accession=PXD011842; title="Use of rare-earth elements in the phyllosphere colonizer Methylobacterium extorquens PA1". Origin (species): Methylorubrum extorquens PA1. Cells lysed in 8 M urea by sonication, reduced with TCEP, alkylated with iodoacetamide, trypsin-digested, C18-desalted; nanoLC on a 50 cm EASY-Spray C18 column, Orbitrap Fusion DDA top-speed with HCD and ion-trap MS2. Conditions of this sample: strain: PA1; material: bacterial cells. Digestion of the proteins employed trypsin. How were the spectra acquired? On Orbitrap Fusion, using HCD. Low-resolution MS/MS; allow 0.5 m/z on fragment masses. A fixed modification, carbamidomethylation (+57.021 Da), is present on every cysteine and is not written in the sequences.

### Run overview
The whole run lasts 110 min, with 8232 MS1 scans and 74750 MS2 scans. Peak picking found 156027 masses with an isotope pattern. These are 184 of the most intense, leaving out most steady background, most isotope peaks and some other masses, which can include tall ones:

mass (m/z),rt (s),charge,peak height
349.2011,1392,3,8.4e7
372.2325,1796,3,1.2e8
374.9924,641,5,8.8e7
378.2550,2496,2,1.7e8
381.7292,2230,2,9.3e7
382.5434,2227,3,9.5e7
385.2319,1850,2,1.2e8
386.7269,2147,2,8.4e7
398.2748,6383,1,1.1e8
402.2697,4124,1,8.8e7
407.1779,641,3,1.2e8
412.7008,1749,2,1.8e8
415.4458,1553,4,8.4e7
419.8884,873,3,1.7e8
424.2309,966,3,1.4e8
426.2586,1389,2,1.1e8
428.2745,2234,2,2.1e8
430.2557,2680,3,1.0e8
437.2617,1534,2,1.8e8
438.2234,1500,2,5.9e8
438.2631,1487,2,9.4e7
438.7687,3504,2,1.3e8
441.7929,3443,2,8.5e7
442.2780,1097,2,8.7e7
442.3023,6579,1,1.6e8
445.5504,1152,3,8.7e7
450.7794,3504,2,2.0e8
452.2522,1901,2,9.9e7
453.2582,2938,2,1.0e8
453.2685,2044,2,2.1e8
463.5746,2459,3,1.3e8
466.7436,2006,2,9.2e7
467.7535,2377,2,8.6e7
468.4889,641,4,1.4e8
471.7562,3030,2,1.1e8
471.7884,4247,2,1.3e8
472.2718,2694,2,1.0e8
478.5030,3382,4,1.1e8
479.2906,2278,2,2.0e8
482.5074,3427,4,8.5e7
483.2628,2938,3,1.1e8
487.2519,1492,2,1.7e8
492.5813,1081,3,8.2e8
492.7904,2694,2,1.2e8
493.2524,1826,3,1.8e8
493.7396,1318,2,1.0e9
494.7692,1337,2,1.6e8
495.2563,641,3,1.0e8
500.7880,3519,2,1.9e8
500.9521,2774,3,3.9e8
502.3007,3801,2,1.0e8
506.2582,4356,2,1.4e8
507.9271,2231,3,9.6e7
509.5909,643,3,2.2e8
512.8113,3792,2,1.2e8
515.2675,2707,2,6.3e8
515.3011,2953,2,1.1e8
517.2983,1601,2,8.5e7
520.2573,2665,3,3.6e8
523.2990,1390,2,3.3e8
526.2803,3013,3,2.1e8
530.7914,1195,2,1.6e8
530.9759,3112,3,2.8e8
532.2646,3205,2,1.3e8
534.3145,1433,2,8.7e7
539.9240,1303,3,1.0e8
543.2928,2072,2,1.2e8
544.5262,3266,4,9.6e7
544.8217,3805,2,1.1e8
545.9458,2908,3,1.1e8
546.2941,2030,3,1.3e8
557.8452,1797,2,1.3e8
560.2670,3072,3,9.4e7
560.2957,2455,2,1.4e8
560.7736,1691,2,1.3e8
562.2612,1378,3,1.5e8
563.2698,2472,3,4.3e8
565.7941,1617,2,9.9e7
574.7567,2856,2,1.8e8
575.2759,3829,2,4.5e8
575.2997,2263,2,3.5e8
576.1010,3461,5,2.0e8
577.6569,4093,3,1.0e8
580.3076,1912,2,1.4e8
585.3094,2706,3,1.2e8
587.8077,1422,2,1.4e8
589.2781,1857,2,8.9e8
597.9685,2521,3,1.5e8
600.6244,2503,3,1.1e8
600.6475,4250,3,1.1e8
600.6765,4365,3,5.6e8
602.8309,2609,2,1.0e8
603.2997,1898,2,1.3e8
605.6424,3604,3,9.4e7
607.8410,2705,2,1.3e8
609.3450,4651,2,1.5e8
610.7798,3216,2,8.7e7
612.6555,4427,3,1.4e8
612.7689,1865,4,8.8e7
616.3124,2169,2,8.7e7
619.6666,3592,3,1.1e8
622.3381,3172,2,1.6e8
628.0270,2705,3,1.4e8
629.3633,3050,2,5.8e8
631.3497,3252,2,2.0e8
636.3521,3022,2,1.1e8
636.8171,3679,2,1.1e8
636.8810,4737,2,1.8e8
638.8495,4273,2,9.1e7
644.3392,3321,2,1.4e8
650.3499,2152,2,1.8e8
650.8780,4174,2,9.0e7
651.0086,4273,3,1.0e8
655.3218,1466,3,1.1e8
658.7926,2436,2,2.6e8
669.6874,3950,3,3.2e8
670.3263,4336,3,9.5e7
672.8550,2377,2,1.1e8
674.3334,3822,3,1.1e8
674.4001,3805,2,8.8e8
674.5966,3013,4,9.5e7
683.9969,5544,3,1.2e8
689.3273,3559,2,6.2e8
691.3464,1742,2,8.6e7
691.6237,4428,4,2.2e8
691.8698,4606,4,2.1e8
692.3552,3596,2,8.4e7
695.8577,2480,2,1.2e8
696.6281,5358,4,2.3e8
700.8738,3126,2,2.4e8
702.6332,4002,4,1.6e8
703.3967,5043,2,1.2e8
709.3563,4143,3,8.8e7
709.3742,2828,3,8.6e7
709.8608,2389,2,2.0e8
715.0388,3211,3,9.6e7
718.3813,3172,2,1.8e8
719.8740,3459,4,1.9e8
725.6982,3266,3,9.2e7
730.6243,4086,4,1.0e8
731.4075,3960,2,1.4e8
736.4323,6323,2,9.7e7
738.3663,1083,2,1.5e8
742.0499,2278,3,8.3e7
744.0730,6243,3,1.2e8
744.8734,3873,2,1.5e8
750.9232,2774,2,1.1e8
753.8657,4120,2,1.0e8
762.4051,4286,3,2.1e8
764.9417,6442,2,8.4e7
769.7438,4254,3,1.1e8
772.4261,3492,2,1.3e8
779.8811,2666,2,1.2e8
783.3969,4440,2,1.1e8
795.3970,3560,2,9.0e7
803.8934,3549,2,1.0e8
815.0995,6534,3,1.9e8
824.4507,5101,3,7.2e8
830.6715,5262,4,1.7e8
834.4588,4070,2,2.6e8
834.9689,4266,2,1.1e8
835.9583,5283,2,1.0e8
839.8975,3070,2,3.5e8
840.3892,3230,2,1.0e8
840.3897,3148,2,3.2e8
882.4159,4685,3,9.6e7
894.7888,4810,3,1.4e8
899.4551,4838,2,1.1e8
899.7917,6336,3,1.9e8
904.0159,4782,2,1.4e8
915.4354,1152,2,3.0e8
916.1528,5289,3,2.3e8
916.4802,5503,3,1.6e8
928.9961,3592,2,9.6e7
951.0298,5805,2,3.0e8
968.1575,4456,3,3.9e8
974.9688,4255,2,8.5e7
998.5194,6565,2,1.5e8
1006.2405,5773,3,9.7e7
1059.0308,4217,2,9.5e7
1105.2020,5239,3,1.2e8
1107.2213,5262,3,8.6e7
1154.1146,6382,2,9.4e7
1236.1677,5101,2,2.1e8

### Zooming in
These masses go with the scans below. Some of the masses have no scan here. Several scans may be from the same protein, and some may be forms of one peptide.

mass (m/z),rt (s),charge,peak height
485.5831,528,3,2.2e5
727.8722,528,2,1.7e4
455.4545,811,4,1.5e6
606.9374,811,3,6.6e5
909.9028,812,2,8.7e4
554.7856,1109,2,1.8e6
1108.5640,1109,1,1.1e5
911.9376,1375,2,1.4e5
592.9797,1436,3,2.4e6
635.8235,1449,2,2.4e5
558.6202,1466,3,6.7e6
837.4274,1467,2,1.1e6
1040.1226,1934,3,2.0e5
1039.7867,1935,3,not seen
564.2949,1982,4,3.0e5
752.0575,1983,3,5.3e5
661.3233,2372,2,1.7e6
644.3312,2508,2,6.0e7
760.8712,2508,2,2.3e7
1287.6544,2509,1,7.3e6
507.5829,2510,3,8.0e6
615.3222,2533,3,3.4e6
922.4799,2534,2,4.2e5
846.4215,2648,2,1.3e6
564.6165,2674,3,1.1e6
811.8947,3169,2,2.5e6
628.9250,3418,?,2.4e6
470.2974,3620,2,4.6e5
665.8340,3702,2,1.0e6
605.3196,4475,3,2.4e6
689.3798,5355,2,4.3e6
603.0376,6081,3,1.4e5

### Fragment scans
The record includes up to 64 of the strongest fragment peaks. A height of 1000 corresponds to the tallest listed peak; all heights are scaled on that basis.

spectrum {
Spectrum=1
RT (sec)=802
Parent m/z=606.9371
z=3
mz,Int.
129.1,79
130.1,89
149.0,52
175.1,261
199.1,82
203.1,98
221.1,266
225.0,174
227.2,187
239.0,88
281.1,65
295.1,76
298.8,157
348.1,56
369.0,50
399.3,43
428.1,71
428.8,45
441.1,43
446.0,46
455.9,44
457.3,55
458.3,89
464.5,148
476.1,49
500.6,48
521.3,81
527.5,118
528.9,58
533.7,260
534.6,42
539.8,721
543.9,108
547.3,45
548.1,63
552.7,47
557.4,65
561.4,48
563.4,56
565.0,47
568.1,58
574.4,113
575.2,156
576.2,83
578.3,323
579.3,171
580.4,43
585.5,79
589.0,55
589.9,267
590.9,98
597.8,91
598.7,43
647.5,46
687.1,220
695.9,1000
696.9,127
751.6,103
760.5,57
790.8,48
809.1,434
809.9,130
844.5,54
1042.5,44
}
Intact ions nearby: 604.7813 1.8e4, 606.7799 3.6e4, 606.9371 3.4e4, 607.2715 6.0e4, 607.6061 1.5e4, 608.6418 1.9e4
Peptide: MAPEPDHGEESYKGSGK
ID confidence: very strong, 99%
Close rivals: nothing close
Source protein: SDR family oxidoreductase (KEC54_23560, A0AAX3WCW7, Methylorubrum extorquens)
Fragment matches:
ion	m/z
y13++	695.9
y15+++	539.8
y15++	809.1
y11++	589.9
a2	175.1
y13+++	464.5
b2	203.1
y1-NH3	130.1
y5++	239.0
y10++	521.3
y1-H2O	129.1
y8++	428.1
y16++	844.5
y5	476.1
y12++	647.5
b10++	547.3

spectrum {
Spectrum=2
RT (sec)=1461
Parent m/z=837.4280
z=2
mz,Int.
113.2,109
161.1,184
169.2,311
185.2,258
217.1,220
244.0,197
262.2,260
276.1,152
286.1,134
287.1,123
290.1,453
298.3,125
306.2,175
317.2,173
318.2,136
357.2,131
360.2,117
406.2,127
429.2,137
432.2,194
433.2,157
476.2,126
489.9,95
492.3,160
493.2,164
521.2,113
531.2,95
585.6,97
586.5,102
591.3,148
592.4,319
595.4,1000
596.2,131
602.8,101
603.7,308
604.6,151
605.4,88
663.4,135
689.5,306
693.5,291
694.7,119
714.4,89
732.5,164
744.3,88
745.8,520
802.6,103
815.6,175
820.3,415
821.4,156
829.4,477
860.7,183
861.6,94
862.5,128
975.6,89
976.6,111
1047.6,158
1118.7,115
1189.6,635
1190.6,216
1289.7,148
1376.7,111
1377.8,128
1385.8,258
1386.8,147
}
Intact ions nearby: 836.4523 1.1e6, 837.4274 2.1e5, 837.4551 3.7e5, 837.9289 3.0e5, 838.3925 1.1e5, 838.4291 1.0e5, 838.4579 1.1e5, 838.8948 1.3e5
Peptide: ALLSGDAADKQQAETR
ID confidence: very strong, 99%
Close rivals: nothing close
Source protein: PhnA-like protein (KEC54_14140, A0AAX3W9R5, Methylorubrum extorquens)
Fragment matches:
ion	m/z
y14++	745.8
precursor-NH3++	829.4
b2	185.2
y7	860.7
y6	732.5
y2	276.1
y12	1289.7
y4	476.2
b3	298.3
y13	1376.7
y5-H2O	586.5
y7 isotope	861.6
y6-H2O	714.4
y8	975.6

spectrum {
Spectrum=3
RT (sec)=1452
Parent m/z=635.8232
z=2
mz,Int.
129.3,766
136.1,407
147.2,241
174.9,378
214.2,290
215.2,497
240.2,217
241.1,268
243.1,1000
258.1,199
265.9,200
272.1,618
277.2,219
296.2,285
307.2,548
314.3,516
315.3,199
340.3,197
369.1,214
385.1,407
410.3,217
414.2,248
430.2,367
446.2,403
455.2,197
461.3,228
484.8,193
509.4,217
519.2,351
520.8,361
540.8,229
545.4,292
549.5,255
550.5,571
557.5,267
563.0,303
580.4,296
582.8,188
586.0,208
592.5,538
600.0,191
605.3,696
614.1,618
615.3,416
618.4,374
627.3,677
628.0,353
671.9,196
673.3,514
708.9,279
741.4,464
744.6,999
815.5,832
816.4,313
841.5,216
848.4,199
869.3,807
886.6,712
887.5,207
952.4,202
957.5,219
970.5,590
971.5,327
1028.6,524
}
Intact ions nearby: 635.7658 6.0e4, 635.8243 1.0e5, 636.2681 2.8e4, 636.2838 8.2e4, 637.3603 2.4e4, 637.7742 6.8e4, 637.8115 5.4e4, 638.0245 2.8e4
Peptide: IEAAAAAQDGTPR
ID confidence: very strong, 99%
Close rivals: nothing close
Source protein: DNA-3-methyladenine glycosylase II (KEC54_00750, A0AAX3WFJ5, Methylorubrum extorquens)
Fragment matches:
ion	m/z
b2	243.1
y7	744.6
y8	815.5
y9	886.6
precursor-H2O++	627.3
y2	272.1
y11	1028.6
b3	314.3
y6	673.3
a2	215.2
b4	385.1
y1	174.9
y4	430.2
y8 isotope	816.4
b7-H2O	580.4
y5	545.4
b3-H2O	296.2
y10	957.5
b6-H2O	509.4
b9	841.5
y9 isotope	887.5

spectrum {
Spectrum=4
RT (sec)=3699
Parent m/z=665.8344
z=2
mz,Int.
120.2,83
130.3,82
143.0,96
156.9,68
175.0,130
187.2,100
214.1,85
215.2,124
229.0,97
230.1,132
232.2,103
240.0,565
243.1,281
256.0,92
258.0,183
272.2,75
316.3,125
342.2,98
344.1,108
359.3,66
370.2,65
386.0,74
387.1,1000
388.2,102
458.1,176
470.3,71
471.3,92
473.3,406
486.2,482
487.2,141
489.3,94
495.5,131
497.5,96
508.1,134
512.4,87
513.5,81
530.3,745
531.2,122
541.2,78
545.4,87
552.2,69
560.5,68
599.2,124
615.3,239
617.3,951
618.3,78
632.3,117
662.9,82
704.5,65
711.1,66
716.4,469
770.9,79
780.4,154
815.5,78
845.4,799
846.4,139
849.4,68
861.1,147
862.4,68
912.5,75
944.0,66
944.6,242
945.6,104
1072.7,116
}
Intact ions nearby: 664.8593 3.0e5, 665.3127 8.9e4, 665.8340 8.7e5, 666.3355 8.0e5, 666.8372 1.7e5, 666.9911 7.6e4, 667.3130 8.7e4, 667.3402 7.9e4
Peptide: (+43.01)-TLEVEVSGPGSGR
ID confidence: strong, 90%
Close rivals: nothing close
Source protein: Small ribosomal subunit protein uS11 (rpsK, A9W4R7, Methylorubrum extorquens)
Fragment matches:
ion	m/z
b3	387.1
y7	617.3
y9	845.4
y6	530.3
b4	486.2
y8	716.4
y5	473.3
y10	944.6
b5	615.3
b4 isotope	487.2
y9 isotope	846.4
a2	230.1
y1	175.0
y2-NH3	215.2
y6 isotope	531.2
y10 isotope	945.6
y2	232.2
b3 isotope	388.2
y2-H2O	214.1
y7 isotope	618.3
b3-NH3	370.2

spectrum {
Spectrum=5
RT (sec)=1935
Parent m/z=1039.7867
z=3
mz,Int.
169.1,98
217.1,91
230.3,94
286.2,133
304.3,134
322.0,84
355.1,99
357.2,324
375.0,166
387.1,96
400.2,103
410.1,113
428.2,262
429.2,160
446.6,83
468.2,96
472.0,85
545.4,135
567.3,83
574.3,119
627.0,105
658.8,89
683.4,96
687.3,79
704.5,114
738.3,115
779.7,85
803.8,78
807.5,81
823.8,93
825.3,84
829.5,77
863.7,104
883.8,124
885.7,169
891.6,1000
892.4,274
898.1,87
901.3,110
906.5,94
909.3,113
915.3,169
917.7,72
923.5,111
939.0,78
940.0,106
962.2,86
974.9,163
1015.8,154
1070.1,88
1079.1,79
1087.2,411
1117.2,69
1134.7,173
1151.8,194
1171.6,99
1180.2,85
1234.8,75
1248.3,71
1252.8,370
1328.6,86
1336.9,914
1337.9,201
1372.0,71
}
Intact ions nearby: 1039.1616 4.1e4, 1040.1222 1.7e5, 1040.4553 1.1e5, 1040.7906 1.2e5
Peptide: SESAAPASDEPGSSSSDQHAGSASASITEPGSR
ID confidence: strong, 90%
Close rivals: nothing close
Source protein: Uncharacterized protein (KEC54_06625, A0AAX3WLE8, Methylorubrum extorquens)
Fragment matches:
ion	m/z
y28+++	891.6
y28++	1336.9
y23++	1087.2
y26++	1252.8
b4-H2O	357.2
b5-H2O	428.2
y24++	1151.8
y5	545.4
b3	304.3
b3-H2O	286.2
b8-H2O	683.4
b2	217.1
b26++	1180.2
y30+++	939.0
y8-NH3	829.5
y9	917.7

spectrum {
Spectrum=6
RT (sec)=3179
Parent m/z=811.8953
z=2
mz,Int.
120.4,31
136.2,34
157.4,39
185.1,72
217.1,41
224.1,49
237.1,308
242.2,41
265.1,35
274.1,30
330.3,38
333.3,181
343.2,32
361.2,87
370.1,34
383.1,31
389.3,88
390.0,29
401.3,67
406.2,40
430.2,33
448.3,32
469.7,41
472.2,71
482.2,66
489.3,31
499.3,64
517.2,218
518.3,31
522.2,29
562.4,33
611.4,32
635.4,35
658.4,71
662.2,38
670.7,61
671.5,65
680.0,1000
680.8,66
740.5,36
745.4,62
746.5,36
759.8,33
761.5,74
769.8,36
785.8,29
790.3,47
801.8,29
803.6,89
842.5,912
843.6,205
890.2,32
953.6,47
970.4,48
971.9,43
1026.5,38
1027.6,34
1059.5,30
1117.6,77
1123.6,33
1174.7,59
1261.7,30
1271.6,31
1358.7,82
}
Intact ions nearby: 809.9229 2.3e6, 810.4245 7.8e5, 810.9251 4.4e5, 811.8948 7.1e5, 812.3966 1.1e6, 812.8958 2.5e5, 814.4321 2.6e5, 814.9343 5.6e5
Peptide: TYPSGFQPSPIDGTR
ID confidence: very strong, 99%
Close rivals: nothing close
Source protein: PhnA-like protein (KEC54_14140, A0AAX3W9R5, Methylorubrum extorquens)
Fragment matches:
ion	m/z
y13++	680.0
y8	842.5
a2	237.1
y8 isotope	843.6
y3	333.3
y13	1358.7
y10	1117.6
y14++	761.5
y6	658.4
y7	745.4
y11	1174.7
y9-NH3	953.6
y7 isotope	746.5
b2	265.1
b6-H2O	635.4
imm. Y	136.2
y4-H2O	430.2
y4	448.3
y12	1261.7

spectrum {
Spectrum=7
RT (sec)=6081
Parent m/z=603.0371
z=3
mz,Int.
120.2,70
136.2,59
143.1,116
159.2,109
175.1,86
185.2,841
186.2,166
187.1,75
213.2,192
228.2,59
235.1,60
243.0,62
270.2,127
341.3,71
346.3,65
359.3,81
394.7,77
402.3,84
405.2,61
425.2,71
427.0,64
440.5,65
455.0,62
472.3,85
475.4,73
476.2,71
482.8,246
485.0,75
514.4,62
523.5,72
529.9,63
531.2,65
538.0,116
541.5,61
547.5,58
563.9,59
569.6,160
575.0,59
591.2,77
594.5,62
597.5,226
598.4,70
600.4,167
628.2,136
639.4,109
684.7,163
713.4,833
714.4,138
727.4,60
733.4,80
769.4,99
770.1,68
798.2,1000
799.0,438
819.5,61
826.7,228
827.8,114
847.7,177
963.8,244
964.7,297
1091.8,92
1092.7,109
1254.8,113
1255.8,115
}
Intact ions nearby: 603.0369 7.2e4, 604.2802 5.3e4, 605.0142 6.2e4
Peptide: LVGLGLYQHLLQLALR
ID confidence: very strong, 99%
Close rivals: nothing close
Source protein: Transcription-repair-coupling factor (mfd, B7KRX3, Methylorubrum extorquens)
Fragment matches:
ion	m/z
y14++	798.2
a2	185.2
y6	713.4
y8	963.8
y7	826.7
precursor-H2O+++	597.5
b2	213.2
y15++	847.7
y5	600.4
y11++	684.7
y6 isotope	714.4
y10++	628.2
b3	270.2
y7 isotope	827.8
y10	1254.8
y13++	769.4
y9	1091.8
y1	175.1
y4	472.3
y3	359.3
y3-H2O	341.3
imm. Y	136.2

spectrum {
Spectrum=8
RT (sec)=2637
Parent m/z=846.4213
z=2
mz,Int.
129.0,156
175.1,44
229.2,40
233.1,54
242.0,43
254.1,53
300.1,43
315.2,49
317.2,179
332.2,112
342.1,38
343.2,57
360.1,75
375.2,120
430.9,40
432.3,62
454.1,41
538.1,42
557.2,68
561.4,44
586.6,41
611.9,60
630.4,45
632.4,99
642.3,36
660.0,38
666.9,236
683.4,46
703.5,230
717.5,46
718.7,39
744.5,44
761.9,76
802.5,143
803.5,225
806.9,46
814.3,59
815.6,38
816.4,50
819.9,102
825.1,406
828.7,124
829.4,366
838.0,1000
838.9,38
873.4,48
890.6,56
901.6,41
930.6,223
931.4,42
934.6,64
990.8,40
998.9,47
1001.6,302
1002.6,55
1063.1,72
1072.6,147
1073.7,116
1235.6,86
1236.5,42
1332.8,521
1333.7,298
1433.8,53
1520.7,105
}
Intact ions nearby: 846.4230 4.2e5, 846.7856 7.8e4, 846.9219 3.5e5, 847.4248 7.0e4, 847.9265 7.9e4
Peptide: (+43.01)-KSTPYAAQVAAEDAAR
ID confidence: weak, 60%
Close rivals: K(+43.01)STPYAAQVAAEDAAR [very weak, 20%]
The peaks do not settle the modification site.
Source protein: Small ribosomal subunit protein uS11 (rpsK, A9W4R7, Methylorubrum extorquens)
Fragment matches (first sequence):
ion	m/z
y13	1332.8
y10	1001.6
y13 isotope	1333.7
y13++	666.9
y7	703.5
y9	930.6
y3	317.2
y11	1072.6
y8	802.5
y11 isotope	1073.7
a3	332.2
y15	1520.7
y6	632.4
y12	1235.6
b3	360.1
y4	432.3
b3-NH3	343.2
b8	890.6
y10 isotope	1002.6
y14	1433.8
b8-NH3	873.4
y14++	717.5
b7-H2O	744.5
y5	561.4
y1	175.1
b2-NH3	242.0
y9 isotope	931.4
y12 isotope	1236.5
y2-NH3	229.2
b3-H2O	342.1

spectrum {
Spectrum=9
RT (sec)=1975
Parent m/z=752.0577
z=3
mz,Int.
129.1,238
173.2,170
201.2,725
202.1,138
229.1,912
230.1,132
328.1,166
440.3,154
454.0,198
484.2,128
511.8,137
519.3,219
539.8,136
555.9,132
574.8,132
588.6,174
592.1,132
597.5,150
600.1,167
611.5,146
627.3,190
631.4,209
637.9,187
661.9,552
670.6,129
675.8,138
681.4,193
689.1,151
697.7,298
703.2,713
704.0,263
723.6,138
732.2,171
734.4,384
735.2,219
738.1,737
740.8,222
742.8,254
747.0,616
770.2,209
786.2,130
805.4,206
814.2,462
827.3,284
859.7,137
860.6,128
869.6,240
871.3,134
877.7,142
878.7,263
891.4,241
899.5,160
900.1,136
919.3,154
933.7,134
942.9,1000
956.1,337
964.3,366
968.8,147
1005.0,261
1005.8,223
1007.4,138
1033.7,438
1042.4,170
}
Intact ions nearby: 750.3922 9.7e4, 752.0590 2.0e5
Peptide: AAKGEVAEDWSPEVRIGLNGR
ID confidence: strong, 90%
Close rivals: nothing close
Source protein: Transcription-repair-coupling factor (mfd, B7KRX3, Methylorubrum extorquens)
Fragment matches:
ion	m/z
b5++	229.1
y14++	814.2
y17++	964.3
b7	627.3
b4 or y3-H2O	328.1
y16++	899.5
b5-NH3	440.3
b9	871.3
y10++	555.9

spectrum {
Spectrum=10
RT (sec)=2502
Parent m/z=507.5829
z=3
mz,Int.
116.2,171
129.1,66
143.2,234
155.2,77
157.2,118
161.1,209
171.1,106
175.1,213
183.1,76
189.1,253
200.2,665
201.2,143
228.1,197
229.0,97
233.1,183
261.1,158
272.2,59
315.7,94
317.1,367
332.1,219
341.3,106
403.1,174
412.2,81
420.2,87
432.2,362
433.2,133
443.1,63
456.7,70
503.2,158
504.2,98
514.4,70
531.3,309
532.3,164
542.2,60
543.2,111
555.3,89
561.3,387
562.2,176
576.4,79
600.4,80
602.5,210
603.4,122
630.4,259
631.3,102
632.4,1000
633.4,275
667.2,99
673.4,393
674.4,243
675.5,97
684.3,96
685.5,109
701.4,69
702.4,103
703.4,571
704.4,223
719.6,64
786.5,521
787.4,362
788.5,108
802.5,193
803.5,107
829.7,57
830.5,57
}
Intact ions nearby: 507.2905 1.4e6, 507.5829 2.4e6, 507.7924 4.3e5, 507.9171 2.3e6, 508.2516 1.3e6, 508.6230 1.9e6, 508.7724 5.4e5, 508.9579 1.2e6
Peptide: STPYAAQVAAEDAAR
ID confidence: very strong, 99%
Close rivals: nothing close
Source protein: Small ribosomal subunit protein uS11 (rpsK, A9W4R7, Methylorubrum extorquens)
Fragment matches:
ion	m/z
y6	632.4
y7	703.4
y5	561.3
y3 or y6++	317.1
y4	432.2
y6 isotope	633.4
b2	189.1
y7 isotope	704.4
y1	175.1
a2	161.1
y2-H2O	228.1
y8	802.5
y5 isotope	562.2
y4 isotope	433.2
y8 isotope	803.5
b2-H2O	171.1
y13++	667.2
y9-H2O++	456.7
b7-H2O	701.4

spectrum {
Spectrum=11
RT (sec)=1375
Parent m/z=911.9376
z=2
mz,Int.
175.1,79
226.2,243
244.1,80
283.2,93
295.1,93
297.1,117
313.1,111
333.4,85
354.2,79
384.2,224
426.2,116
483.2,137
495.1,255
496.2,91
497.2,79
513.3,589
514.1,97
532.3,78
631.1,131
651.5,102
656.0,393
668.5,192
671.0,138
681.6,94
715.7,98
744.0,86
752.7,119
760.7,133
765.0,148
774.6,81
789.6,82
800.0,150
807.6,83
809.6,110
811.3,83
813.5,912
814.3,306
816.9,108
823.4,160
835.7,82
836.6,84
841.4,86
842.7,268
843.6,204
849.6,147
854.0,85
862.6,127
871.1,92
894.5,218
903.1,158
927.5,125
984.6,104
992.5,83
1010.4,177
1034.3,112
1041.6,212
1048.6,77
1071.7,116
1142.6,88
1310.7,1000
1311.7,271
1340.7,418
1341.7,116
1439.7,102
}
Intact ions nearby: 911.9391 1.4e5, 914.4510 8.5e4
Peptide: SPQAEPATGGNPPSAQTGR
ID confidence: very strong, 99%
Close rivals: nothing close
Source protein: Uncharacterized protein (KEC54_06625, A0AAX3WLE8, Methylorubrum extorquens)
Fragment matches:
ion	m/z
y14	1310.7
y8	813.5
b5	513.3
y14++	656.0
y14 isotope	1311.7
b4	384.2
y11	1041.6
b11	1010.4
precursor-H2O++	903.1
y9	927.5
b3	313.1
y10	984.6
y15	1439.7
b5 isotope	514.1
b3-H2O	295.1
y12	1142.6
b11-H2O	992.5
y1	175.1
y5	532.3

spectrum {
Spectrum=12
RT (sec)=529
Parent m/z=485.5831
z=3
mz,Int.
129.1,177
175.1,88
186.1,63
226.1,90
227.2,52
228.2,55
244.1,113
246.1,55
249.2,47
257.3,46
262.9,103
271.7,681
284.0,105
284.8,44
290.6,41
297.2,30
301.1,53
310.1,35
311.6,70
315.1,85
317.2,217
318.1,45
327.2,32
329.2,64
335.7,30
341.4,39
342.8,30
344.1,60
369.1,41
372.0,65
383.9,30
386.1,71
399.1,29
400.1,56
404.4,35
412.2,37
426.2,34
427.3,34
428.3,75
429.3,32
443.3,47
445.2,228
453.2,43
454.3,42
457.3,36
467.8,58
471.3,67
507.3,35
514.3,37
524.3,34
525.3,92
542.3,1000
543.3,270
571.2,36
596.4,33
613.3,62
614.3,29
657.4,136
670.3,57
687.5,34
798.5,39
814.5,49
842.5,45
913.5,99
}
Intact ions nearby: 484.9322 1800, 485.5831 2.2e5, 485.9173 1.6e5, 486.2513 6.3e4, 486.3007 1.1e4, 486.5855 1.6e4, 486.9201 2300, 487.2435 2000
Peptide: VKDQAAGQDPQAAR
ID confidence: very strong, 99%
Close rivals: nothing close
Source protein: PhnA-like protein (KEC54_14140, A0AAX3W9R5, Methylorubrum extorquens)
Fragment matches:
ion	m/z
y5 or b5	542.3
b5++ or y5++	271.7
y4	445.2
y3	317.2
y6	657.4
y9 or b9	913.5
b5-NH3 or y5-NH3	525.3
y1	175.1
y4-NH3	428.3
b4	471.3
b6	613.3
b7	670.3
y2	246.1
y8	842.5
b4-H2O	453.2
b8	798.5
y4-H2O	427.3
b7++	335.7

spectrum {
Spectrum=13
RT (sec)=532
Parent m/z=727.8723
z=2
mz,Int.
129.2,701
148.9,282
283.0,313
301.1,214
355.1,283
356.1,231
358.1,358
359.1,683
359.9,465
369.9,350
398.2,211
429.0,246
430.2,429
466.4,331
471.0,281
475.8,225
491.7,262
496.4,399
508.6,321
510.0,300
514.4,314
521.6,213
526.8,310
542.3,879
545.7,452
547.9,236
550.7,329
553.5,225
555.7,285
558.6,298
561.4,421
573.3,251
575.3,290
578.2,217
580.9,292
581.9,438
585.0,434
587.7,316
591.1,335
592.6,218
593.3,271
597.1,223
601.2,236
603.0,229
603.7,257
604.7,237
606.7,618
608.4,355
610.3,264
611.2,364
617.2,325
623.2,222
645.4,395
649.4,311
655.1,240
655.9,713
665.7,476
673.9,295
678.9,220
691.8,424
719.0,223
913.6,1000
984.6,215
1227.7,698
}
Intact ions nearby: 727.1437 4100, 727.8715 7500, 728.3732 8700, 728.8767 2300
Peptide: VKDQAAGQDPQAAR
ID confidence: strong, 90%
Close rivals: nothing close
Source protein: PhnA-like protein (KEC54_14140, A0AAX3W9R5, Methylorubrum extorquens)
Fragment matches:
ion	m/z
y9	913.6
b5 or y5	542.3
y12	1227.7
a5	514.4
y11-H2O++	547.9
precursor-H2O++	719.0
y10	984.6

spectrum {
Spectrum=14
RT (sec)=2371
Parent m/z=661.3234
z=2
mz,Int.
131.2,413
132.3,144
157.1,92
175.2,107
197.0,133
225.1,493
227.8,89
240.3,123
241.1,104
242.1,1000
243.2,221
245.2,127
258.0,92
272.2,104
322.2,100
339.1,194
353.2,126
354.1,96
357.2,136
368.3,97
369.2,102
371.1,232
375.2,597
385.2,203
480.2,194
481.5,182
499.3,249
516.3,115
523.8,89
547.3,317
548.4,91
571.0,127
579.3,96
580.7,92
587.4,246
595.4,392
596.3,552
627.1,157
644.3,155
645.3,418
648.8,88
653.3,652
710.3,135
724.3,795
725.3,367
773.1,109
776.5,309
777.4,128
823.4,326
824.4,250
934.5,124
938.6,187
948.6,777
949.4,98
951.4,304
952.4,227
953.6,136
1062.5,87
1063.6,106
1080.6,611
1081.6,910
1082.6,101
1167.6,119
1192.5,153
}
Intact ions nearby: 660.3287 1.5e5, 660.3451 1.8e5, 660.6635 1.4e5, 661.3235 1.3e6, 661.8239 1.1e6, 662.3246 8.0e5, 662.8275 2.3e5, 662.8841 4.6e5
Peptide: LQEQVEDSAFR
ID confidence: very strong, 99%
Close rivals: nothing close
Source protein: Protein SlyX homolog (slyX, B7KT65, Methylorubrum extorquens)
Fragment matches:
ion	m/z
b2	242.1
y6	724.3
precursor-NH3++	653.3
y9	1080.6
y3-H2O	375.2
b2-NH3	225.1
y5	595.4
y6 isotope	725.3
y7	823.4
y8	951.4
b4	499.3
b3	371.1
y8 isotope	952.4
y4	480.2
b6-NH3	710.3
b3-H2O	353.2
y8-NH3	934.5
y1	175.2
y2	322.2
y1-H2O	157.1
y9-H2O	1062.5

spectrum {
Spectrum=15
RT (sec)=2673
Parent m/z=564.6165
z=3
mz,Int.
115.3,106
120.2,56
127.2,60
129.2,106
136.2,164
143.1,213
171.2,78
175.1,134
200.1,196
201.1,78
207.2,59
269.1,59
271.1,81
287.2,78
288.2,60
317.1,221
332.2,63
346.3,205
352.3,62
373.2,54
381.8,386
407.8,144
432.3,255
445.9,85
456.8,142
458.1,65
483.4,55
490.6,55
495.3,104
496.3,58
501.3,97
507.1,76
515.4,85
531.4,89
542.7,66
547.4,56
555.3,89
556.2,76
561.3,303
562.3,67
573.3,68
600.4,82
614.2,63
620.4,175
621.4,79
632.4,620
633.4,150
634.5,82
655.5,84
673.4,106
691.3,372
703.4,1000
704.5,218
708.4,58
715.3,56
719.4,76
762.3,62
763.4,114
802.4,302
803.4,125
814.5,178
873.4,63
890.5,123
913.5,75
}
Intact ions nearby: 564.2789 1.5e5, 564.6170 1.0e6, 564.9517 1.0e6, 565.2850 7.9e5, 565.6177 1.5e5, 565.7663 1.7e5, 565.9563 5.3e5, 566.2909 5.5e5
Peptide: (+43.01)-KSTPYAAQVAAEDAAR
ID confidence: very weak, 30%
Close rivals: nothing close
Source protein: Small ribosomal subunit protein uS11 (rpsK, A9W4R7, Methylorubrum extorquens), if the peptide is right
Fragment matches:
ion	m/z
y7	703.4
y6	632.4
b7++	381.8
b6	691.3
y5	561.3
y8	802.4
y4	432.3
y3	317.1
y7 isotope	704.5
b6++	346.3
b5	620.4
imm. Y	136.2
y6 isotope	633.4
y9-H2O++	456.8
y1	175.1
y8 isotope	803.4
b8	890.5
b6-H2O	673.4
b9++	495.3
y10++	501.3
b8++	445.9
b5 isotope	621.4
y9-NH3	913.5
y5 isotope	562.3
b8-NH3	873.4
a3	332.2
y7++	352.3
b7	762.3
y14-H2O++	708.4

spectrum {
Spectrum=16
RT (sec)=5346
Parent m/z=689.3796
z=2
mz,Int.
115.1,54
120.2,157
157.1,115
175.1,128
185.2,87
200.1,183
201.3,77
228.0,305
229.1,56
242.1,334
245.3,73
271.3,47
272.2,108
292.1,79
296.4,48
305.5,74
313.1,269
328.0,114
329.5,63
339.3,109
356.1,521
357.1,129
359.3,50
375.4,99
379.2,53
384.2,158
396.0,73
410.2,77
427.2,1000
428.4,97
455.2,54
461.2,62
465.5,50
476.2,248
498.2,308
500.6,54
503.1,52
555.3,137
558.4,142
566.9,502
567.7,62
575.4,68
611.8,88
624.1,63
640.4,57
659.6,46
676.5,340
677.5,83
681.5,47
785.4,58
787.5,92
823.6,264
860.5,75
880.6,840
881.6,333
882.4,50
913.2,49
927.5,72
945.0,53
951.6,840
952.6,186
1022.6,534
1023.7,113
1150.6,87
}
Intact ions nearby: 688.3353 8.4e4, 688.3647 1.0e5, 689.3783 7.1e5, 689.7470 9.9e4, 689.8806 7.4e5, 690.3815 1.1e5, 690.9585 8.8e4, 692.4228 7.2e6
Peptide: (+43.01)-ALQAAGFTVTSIR
ID confidence: strong, 90%
Close rivals: nothing close
Source protein: Small ribosomal subunit protein uS11 (rpsK, A9W4R7, Methylorubrum extorquens)
Fragment matches:
ion	m/z
b4	427.2
y8	880.6
y9	951.6
y10	1022.6
b3	356.1
y6	676.5
y8 isotope	881.6
b5	498.2
b2	228.0
y7	823.6
y4	476.2
y9 isotope	952.6
a2	200.1
imm. F	120.2
y5-NH3	558.4
b6	555.3
b3 isotope	357.1
y1	175.1
y1-H2O	157.1
a3	328.0
y10 isotope	1023.7
y3	375.4
b4 isotope	428.4
y11	1150.6
y6 isotope	677.5
b4-NH3	410.2
y5	575.4
b8-H2O	785.4
b1	115.1
y2-NH3	271.3

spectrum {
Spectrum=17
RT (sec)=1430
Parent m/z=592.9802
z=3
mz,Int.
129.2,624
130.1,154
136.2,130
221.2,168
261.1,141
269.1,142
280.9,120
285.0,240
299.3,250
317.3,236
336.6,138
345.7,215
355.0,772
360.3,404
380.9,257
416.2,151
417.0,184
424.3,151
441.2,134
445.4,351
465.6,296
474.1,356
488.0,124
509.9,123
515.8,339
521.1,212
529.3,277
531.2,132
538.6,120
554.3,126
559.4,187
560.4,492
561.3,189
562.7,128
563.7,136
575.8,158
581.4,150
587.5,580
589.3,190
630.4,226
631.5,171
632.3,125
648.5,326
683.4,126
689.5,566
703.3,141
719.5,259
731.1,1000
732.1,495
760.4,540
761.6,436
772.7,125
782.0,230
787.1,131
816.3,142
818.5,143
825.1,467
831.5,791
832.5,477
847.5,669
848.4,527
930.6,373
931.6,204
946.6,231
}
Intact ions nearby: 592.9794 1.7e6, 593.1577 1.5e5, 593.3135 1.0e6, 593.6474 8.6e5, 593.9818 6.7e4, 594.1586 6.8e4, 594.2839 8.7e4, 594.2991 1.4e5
Peptide: KSTPYAAQVAAEDAARK
ID confidence: very strong, 99%
Close rivals: nothing close
Source protein: Small ribosomal subunit protein uS11 (rpsK, A9W4R7, Methylorubrum extorquens)
Fragment matches:
ion	m/z
y14++	731.1
y8	831.5
b8	847.5
y1-H2O	129.2
y6	689.5
y7	760.4
y5	560.4
y8 isotope	832.5
y16++	825.1
b7++	360.3
y9	930.6
b9++	474.1
y4	445.4
b6	648.5
b7	719.5
y7++	380.9
b3-H2O	299.3
b3	317.3
b9	946.6
b6-H2O	630.4
y9 isotope	931.6
y5 isotope	561.3
b5-H2O	559.4
y8++	416.2
b8++	424.3
imm. Y	136.2
y14+++	488.0

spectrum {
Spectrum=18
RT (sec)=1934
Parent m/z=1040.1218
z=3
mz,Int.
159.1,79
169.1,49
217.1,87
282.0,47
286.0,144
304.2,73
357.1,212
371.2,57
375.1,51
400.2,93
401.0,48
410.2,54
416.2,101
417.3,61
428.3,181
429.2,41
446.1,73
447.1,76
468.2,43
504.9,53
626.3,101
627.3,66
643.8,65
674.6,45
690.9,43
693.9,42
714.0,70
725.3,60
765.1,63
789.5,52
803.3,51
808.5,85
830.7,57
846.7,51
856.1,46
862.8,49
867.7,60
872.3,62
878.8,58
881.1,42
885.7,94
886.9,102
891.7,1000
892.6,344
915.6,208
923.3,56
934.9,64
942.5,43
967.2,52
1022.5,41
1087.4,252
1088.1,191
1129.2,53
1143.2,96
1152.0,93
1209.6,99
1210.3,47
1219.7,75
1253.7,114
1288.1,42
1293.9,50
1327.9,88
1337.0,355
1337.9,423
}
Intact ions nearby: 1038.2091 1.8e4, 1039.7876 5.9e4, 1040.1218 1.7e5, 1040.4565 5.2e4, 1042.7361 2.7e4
Peptide: SESAAPASDEPGSSSSDQHAGSASASITEPGSR picked at isotope +1
ID confidence: weak, 50%
Close rivals: SESAAPASDEPGSSSSDQ(+0.98)HAGSASASITEPGSR [very weak, 35%]
Deamidation and a 13C precursor both add about 1 Da.
Source protein: Uncharacterized protein (KEC54_06625, A0AAX3WLE8, Methylorubrum extorquens)
Fragment matches (first sequence):
ion	m/z
y28+++	891.7
y28++	1337.0
y23++	1087.4
b4-H2O	357.1
b5-H2O	428.3
b3-H2O	286.0
y4	416.2
y28-H2O++ or y28-NH3++	1327.9
b2	217.1
y13	1219.7
b5	446.1
b3	304.2
b4	375.1
y27++	1288.1
b5-H2O isotope	429.2

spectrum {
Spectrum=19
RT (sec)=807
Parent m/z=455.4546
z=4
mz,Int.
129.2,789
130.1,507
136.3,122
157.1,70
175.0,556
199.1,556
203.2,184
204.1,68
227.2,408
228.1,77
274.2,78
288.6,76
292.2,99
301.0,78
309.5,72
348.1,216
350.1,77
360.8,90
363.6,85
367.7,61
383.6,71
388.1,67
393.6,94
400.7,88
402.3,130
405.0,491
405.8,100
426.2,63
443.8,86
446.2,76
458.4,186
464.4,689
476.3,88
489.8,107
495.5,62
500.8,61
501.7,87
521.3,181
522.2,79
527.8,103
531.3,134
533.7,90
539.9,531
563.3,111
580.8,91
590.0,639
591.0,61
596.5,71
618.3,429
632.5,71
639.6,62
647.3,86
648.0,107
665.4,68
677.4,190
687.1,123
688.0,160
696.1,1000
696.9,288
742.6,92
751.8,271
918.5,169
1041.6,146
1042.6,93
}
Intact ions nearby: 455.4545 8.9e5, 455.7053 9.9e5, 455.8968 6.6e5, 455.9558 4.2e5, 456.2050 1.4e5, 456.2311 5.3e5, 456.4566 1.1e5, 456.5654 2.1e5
The same neutral mass as scan 1, in a different charge state and at about the same time. The peaks in common include scan 1's b2, y5, y10++, y11++, y12++, y13++, y13+++ and y15+++.
Peptide: MAPEPDHGEESYKGSGK
ID confidence: very strong, 99%
Close rivals: nothing close
Source protein: SDR family oxidoreductase (KEC54_23560, A0AAX3WCW7, Methylorubrum extorquens)
Fragment matches:
ion	m/z
y13++	696.1
y1-H2O	129.2
y13+++	464.4
y11++	590.0
a2 or y4++	175.0
y15+++	539.9
y4 or y10+++	348.1
y5-H2O or y13-H2O+++	458.4
b2	203.2
y10++	521.3
y10	1041.6
y13-H2O++	687.1
imm. Y	136.3
y10 isotope	1042.6
y5	476.3
y12++	647.3
y3-NH3	274.2
y6	639.6

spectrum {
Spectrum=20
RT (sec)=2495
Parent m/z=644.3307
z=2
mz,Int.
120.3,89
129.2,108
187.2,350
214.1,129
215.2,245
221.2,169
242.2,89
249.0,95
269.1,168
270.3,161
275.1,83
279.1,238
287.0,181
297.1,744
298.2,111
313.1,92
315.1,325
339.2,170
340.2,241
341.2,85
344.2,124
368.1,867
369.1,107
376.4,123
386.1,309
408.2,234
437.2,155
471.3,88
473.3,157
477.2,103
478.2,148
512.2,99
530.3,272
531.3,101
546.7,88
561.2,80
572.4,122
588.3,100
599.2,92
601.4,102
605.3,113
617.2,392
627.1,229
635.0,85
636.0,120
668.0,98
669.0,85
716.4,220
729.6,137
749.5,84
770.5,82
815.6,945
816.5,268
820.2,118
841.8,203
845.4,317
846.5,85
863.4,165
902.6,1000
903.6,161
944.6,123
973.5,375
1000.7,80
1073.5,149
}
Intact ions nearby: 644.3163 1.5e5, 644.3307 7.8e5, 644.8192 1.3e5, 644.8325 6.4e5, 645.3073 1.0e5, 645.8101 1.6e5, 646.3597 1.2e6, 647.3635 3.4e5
Against scan 4, this peptide measures about 43.01 Da lighter. The peaks in common include that scan's y5, y6, y7, y8, y9 and y10. Moved by the same mass: that scan's b3 to 344.2, b5 to 572.4.
Peptide: TLEVEVSGPGSGR
ID confidence: very strong, 99%
Close rivals: nothing close
Source protein: Small ribosomal subunit protein uS11 (rpsK, A9W4R7, Methylorubrum extorquens)
Fragment matches:
ion	m/z
b8	815.6
y7	617.2
a2	187.2
y9	845.4
y6	530.3
b8 isotope	816.5
b2	215.2
y8	716.4
y5	473.3
y11	1073.5
y2-H2O	214.1
b3	344.2
y10	944.6
y4	376.4
b5	572.4
y6 isotope	531.3
y9 isotope	846.5

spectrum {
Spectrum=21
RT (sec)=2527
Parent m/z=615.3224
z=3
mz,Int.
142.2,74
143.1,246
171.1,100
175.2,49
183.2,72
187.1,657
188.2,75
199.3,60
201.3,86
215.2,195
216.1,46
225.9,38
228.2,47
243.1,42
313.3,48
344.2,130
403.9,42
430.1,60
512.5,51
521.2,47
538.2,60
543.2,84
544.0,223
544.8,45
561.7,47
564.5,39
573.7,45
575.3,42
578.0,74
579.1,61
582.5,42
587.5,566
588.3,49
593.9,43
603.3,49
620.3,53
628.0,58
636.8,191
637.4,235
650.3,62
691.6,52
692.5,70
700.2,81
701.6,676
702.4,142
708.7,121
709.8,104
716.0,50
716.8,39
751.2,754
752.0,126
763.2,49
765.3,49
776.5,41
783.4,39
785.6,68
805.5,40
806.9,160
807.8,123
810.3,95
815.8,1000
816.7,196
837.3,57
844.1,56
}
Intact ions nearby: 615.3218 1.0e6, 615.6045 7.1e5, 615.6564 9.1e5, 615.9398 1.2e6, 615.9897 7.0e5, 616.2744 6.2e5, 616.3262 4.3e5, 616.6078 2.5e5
Peptide: TLEVEVSGPGSGRESALR
ID confidence: very strong, 99%
Close rivals: nothing close
Source protein: Small ribosomal subunit protein uS11 (rpsK, A9W4R7, Methylorubrum extorquens)
Fragment matches:
ion	m/z
y16++	815.8
y15++	751.2
y14++	701.6
a2	187.1
y12++	587.5
y11++	544.0
b2	215.2
y13++	636.8
b3	344.2
b14++	700.2
y1	175.2
y5	575.3

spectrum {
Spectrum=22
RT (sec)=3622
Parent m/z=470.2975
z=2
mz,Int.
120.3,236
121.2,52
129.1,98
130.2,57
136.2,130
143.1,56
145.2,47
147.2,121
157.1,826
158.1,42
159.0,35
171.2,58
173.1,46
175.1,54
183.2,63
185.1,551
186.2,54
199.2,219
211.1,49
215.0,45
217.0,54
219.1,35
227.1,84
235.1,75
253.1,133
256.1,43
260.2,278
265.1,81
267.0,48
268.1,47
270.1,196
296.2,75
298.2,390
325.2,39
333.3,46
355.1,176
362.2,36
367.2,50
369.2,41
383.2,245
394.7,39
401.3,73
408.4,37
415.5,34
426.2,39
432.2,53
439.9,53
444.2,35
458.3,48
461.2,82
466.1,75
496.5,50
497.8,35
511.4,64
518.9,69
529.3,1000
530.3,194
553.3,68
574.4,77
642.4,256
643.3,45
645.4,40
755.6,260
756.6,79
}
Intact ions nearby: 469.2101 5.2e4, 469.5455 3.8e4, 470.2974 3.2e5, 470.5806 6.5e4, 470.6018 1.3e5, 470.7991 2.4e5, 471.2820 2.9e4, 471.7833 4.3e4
Peptide: ALLLPGDIK
ID confidence: very strong, 99%
Close rivals: nothing close
Source protein: SDR family oxidoreductase (KEC54_23560, A0AAX3WCW7, Methylorubrum extorquens)
Fragment matches:
ion	m/z
y5	529.3
a2	157.1
b2	185.1
b3	298.2
y2	260.2
y7	755.6
y6	642.4
y5 isotope	530.3
y1	147.2
y1-H2O	129.1
precursor-H2O++	461.2
y5++	265.1
y7 isotope	756.6
y6 isotope	643.3

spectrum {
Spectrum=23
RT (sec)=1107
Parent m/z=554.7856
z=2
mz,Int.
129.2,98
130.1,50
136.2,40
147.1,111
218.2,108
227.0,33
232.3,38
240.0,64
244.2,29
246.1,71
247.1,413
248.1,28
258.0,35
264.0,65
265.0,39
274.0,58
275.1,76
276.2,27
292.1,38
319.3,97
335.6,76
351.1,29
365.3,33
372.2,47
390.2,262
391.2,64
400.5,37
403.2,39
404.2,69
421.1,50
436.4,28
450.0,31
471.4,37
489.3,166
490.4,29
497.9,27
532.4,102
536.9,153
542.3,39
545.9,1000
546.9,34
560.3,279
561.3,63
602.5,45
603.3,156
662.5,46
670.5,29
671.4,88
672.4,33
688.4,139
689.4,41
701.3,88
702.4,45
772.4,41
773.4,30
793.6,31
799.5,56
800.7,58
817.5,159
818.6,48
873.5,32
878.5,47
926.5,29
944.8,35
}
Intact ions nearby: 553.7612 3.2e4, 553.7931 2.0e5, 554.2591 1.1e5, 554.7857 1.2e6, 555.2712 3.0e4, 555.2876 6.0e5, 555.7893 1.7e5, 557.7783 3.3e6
Peptide: QYEQAVATAK
ID confidence: very strong, 99%
Close rivals: nothing close
Source protein: PhnA-like protein (KEC54_14140, A0AAX3W9R5, Methylorubrum extorquens)
Fragment matches:
ion	m/z
precursor-H2O++	545.9
y6	560.3
y4	390.2
y5	489.3
y8	817.5
b5-NH3	603.3
y7	688.4
y1	147.1
y2	218.2
y1-H2O	129.2
y3	319.3
y7-NH3	671.4
b6-H2O	701.3
b2-NH3	275.1
b3-NH3	404.2
y4 isotope	391.2
y6 isotope	561.3
y8-H2O	799.5
b3	421.1
y8 isotope	818.6
y4-H2O	372.2
b7-H2O	772.4
y7 isotope	689.4
imm. Y	136.2
b3-H2O	403.2
y5-H2O	471.4
y7-NH3 isotope	672.4
b8-H2O	873.5
y7-H2O	670.5
y5 isotope	490.4

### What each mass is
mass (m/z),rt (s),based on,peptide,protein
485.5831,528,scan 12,VKDQAAGQDPQAAR,PhnA-like protein (A0AAX3W9R5)
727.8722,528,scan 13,VKDQAAGQDPQAAR,PhnA-like protein (A0AAX3W9R5)
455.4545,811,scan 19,MAPEPDHGEESYKGSGK,SDR family oxidoreductase (A0AAX3WCW7)
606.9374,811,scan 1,MAPEPDHGEESYKGSGK,SDR family oxidoreductase (A0AAX3WCW7)
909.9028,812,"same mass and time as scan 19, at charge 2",MAPEPDHGEESYKGSGK,SDR family oxidoreductase (A0AAX3WCW7)
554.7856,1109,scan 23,QYEQAVATAK,PhnA-like protein (A0AAX3W9R5)
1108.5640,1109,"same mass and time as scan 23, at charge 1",QYEQAVATAK,PhnA-like protein (A0AAX3W9R5)
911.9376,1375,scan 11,SPQAEPATGGNPPSAQTGR,Uncharacterized protein (A0AAX3WLE8)
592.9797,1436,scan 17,KSTPYAAQVAAEDAARK,rpsK
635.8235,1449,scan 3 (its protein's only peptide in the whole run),IEAAAAAQDGTPR,DNA-3-methyladenine glycosylase II (A0AAX3WFJ5) (rests on one peptide)
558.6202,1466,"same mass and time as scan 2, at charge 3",ALLSGDAADKQQAETR,PhnA-like protein (A0AAX3W9R5)
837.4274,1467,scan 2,ALLSGDAADKQQAETR,PhnA-like protein (A0AAX3W9R5)
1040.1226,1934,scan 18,SESAAPASDEPGSSSSDQHAGSASASITEPGSR picked at isotope +1 (uncertain),Uncharacterized protein (A0AAX3WLE8)
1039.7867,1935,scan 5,SESAAPASDEPGSSSSDQHAGSASASITEPGSR,Uncharacterized protein (A0AAX3WLE8)
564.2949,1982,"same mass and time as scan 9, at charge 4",AAKGEVAEDWSPEVRIGLNGR,mfd
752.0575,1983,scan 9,AAKGEVAEDWSPEVRIGLNGR,mfd
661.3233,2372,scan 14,LQEQVEDSAFR,slyX
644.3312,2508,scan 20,TLEVEVSGPGSGR,rpsK
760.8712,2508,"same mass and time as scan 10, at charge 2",STPYAAQVAAEDAAR,rpsK
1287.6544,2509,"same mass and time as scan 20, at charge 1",TLEVEVSGPGSGR,rpsK
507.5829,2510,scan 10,STPYAAQVAAEDAAR,rpsK
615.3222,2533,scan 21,TLEVEVSGPGSGRESALR,rpsK
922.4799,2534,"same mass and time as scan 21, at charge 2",TLEVEVSGPGSGRESALR,rpsK
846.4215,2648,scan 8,(+43.01)-KSTPYAAQVAAEDAAR (site uncertain),rpsK
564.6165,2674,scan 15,(+43.01)-KSTPYAAQVAAEDAAR (only a guess),"rpsK, if the peptide is right"
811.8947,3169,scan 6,TYPSGFQPSPIDGTR,PhnA-like protein (A0AAX3W9R5)
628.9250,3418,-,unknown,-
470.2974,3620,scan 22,ALLLPGDIK,SDR family oxidoreductase (A0AAX3WCW7)
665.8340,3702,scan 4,(+43.01)-TLEVEVSGPGSGR,rpsK
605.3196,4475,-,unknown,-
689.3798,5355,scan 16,(+43.01)-ALQAAGFTVTSIR,rpsK
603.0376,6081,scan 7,LVGLGLYQHLLQLALR,mfd

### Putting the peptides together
- Scans 1, 19 and 22: 2 peptides of SDR family oxidoreductase (KEC54_23560, A0AAX3WCW7, Methylorubrum extorquens). These scans cover residues 27-43 and 99-107 of its 290 residues.
- Scans 2, 6, 12, 13 and 23: 4 peptides of PhnA-like protein (KEC54_14140, A0AAX3W9R5, Methylorubrum extorquens). These scans cover residues 2-16, 181-194, 203-218 and 244-253 of its 303 residues.
- Scans 4, 8, 10, 16, 17, 20 and 21: 6 peptides of Small ribosomal subunit protein uS11 (rpsK, A9W4R7, Methylorubrum extorquens). These scans cover residues 57-73 and 81-111 of its 129 residues. Scan 15 may belong here too.
- Scans 5, 11 and 18: 2 peptides of Uncharacterized protein (KEC54_06625, A0AAX3WLE8, Methylorubrum extorquens). These scans cover residues 338-370 and 783-801 of its 1471 residues.
- Scans 7 and 9: 2 peptides of Transcription-repair-coupling factor (mfd, B7KRX3, Methylorubrum extorquens). These scans cover residues 944-980 of its 1111 residues.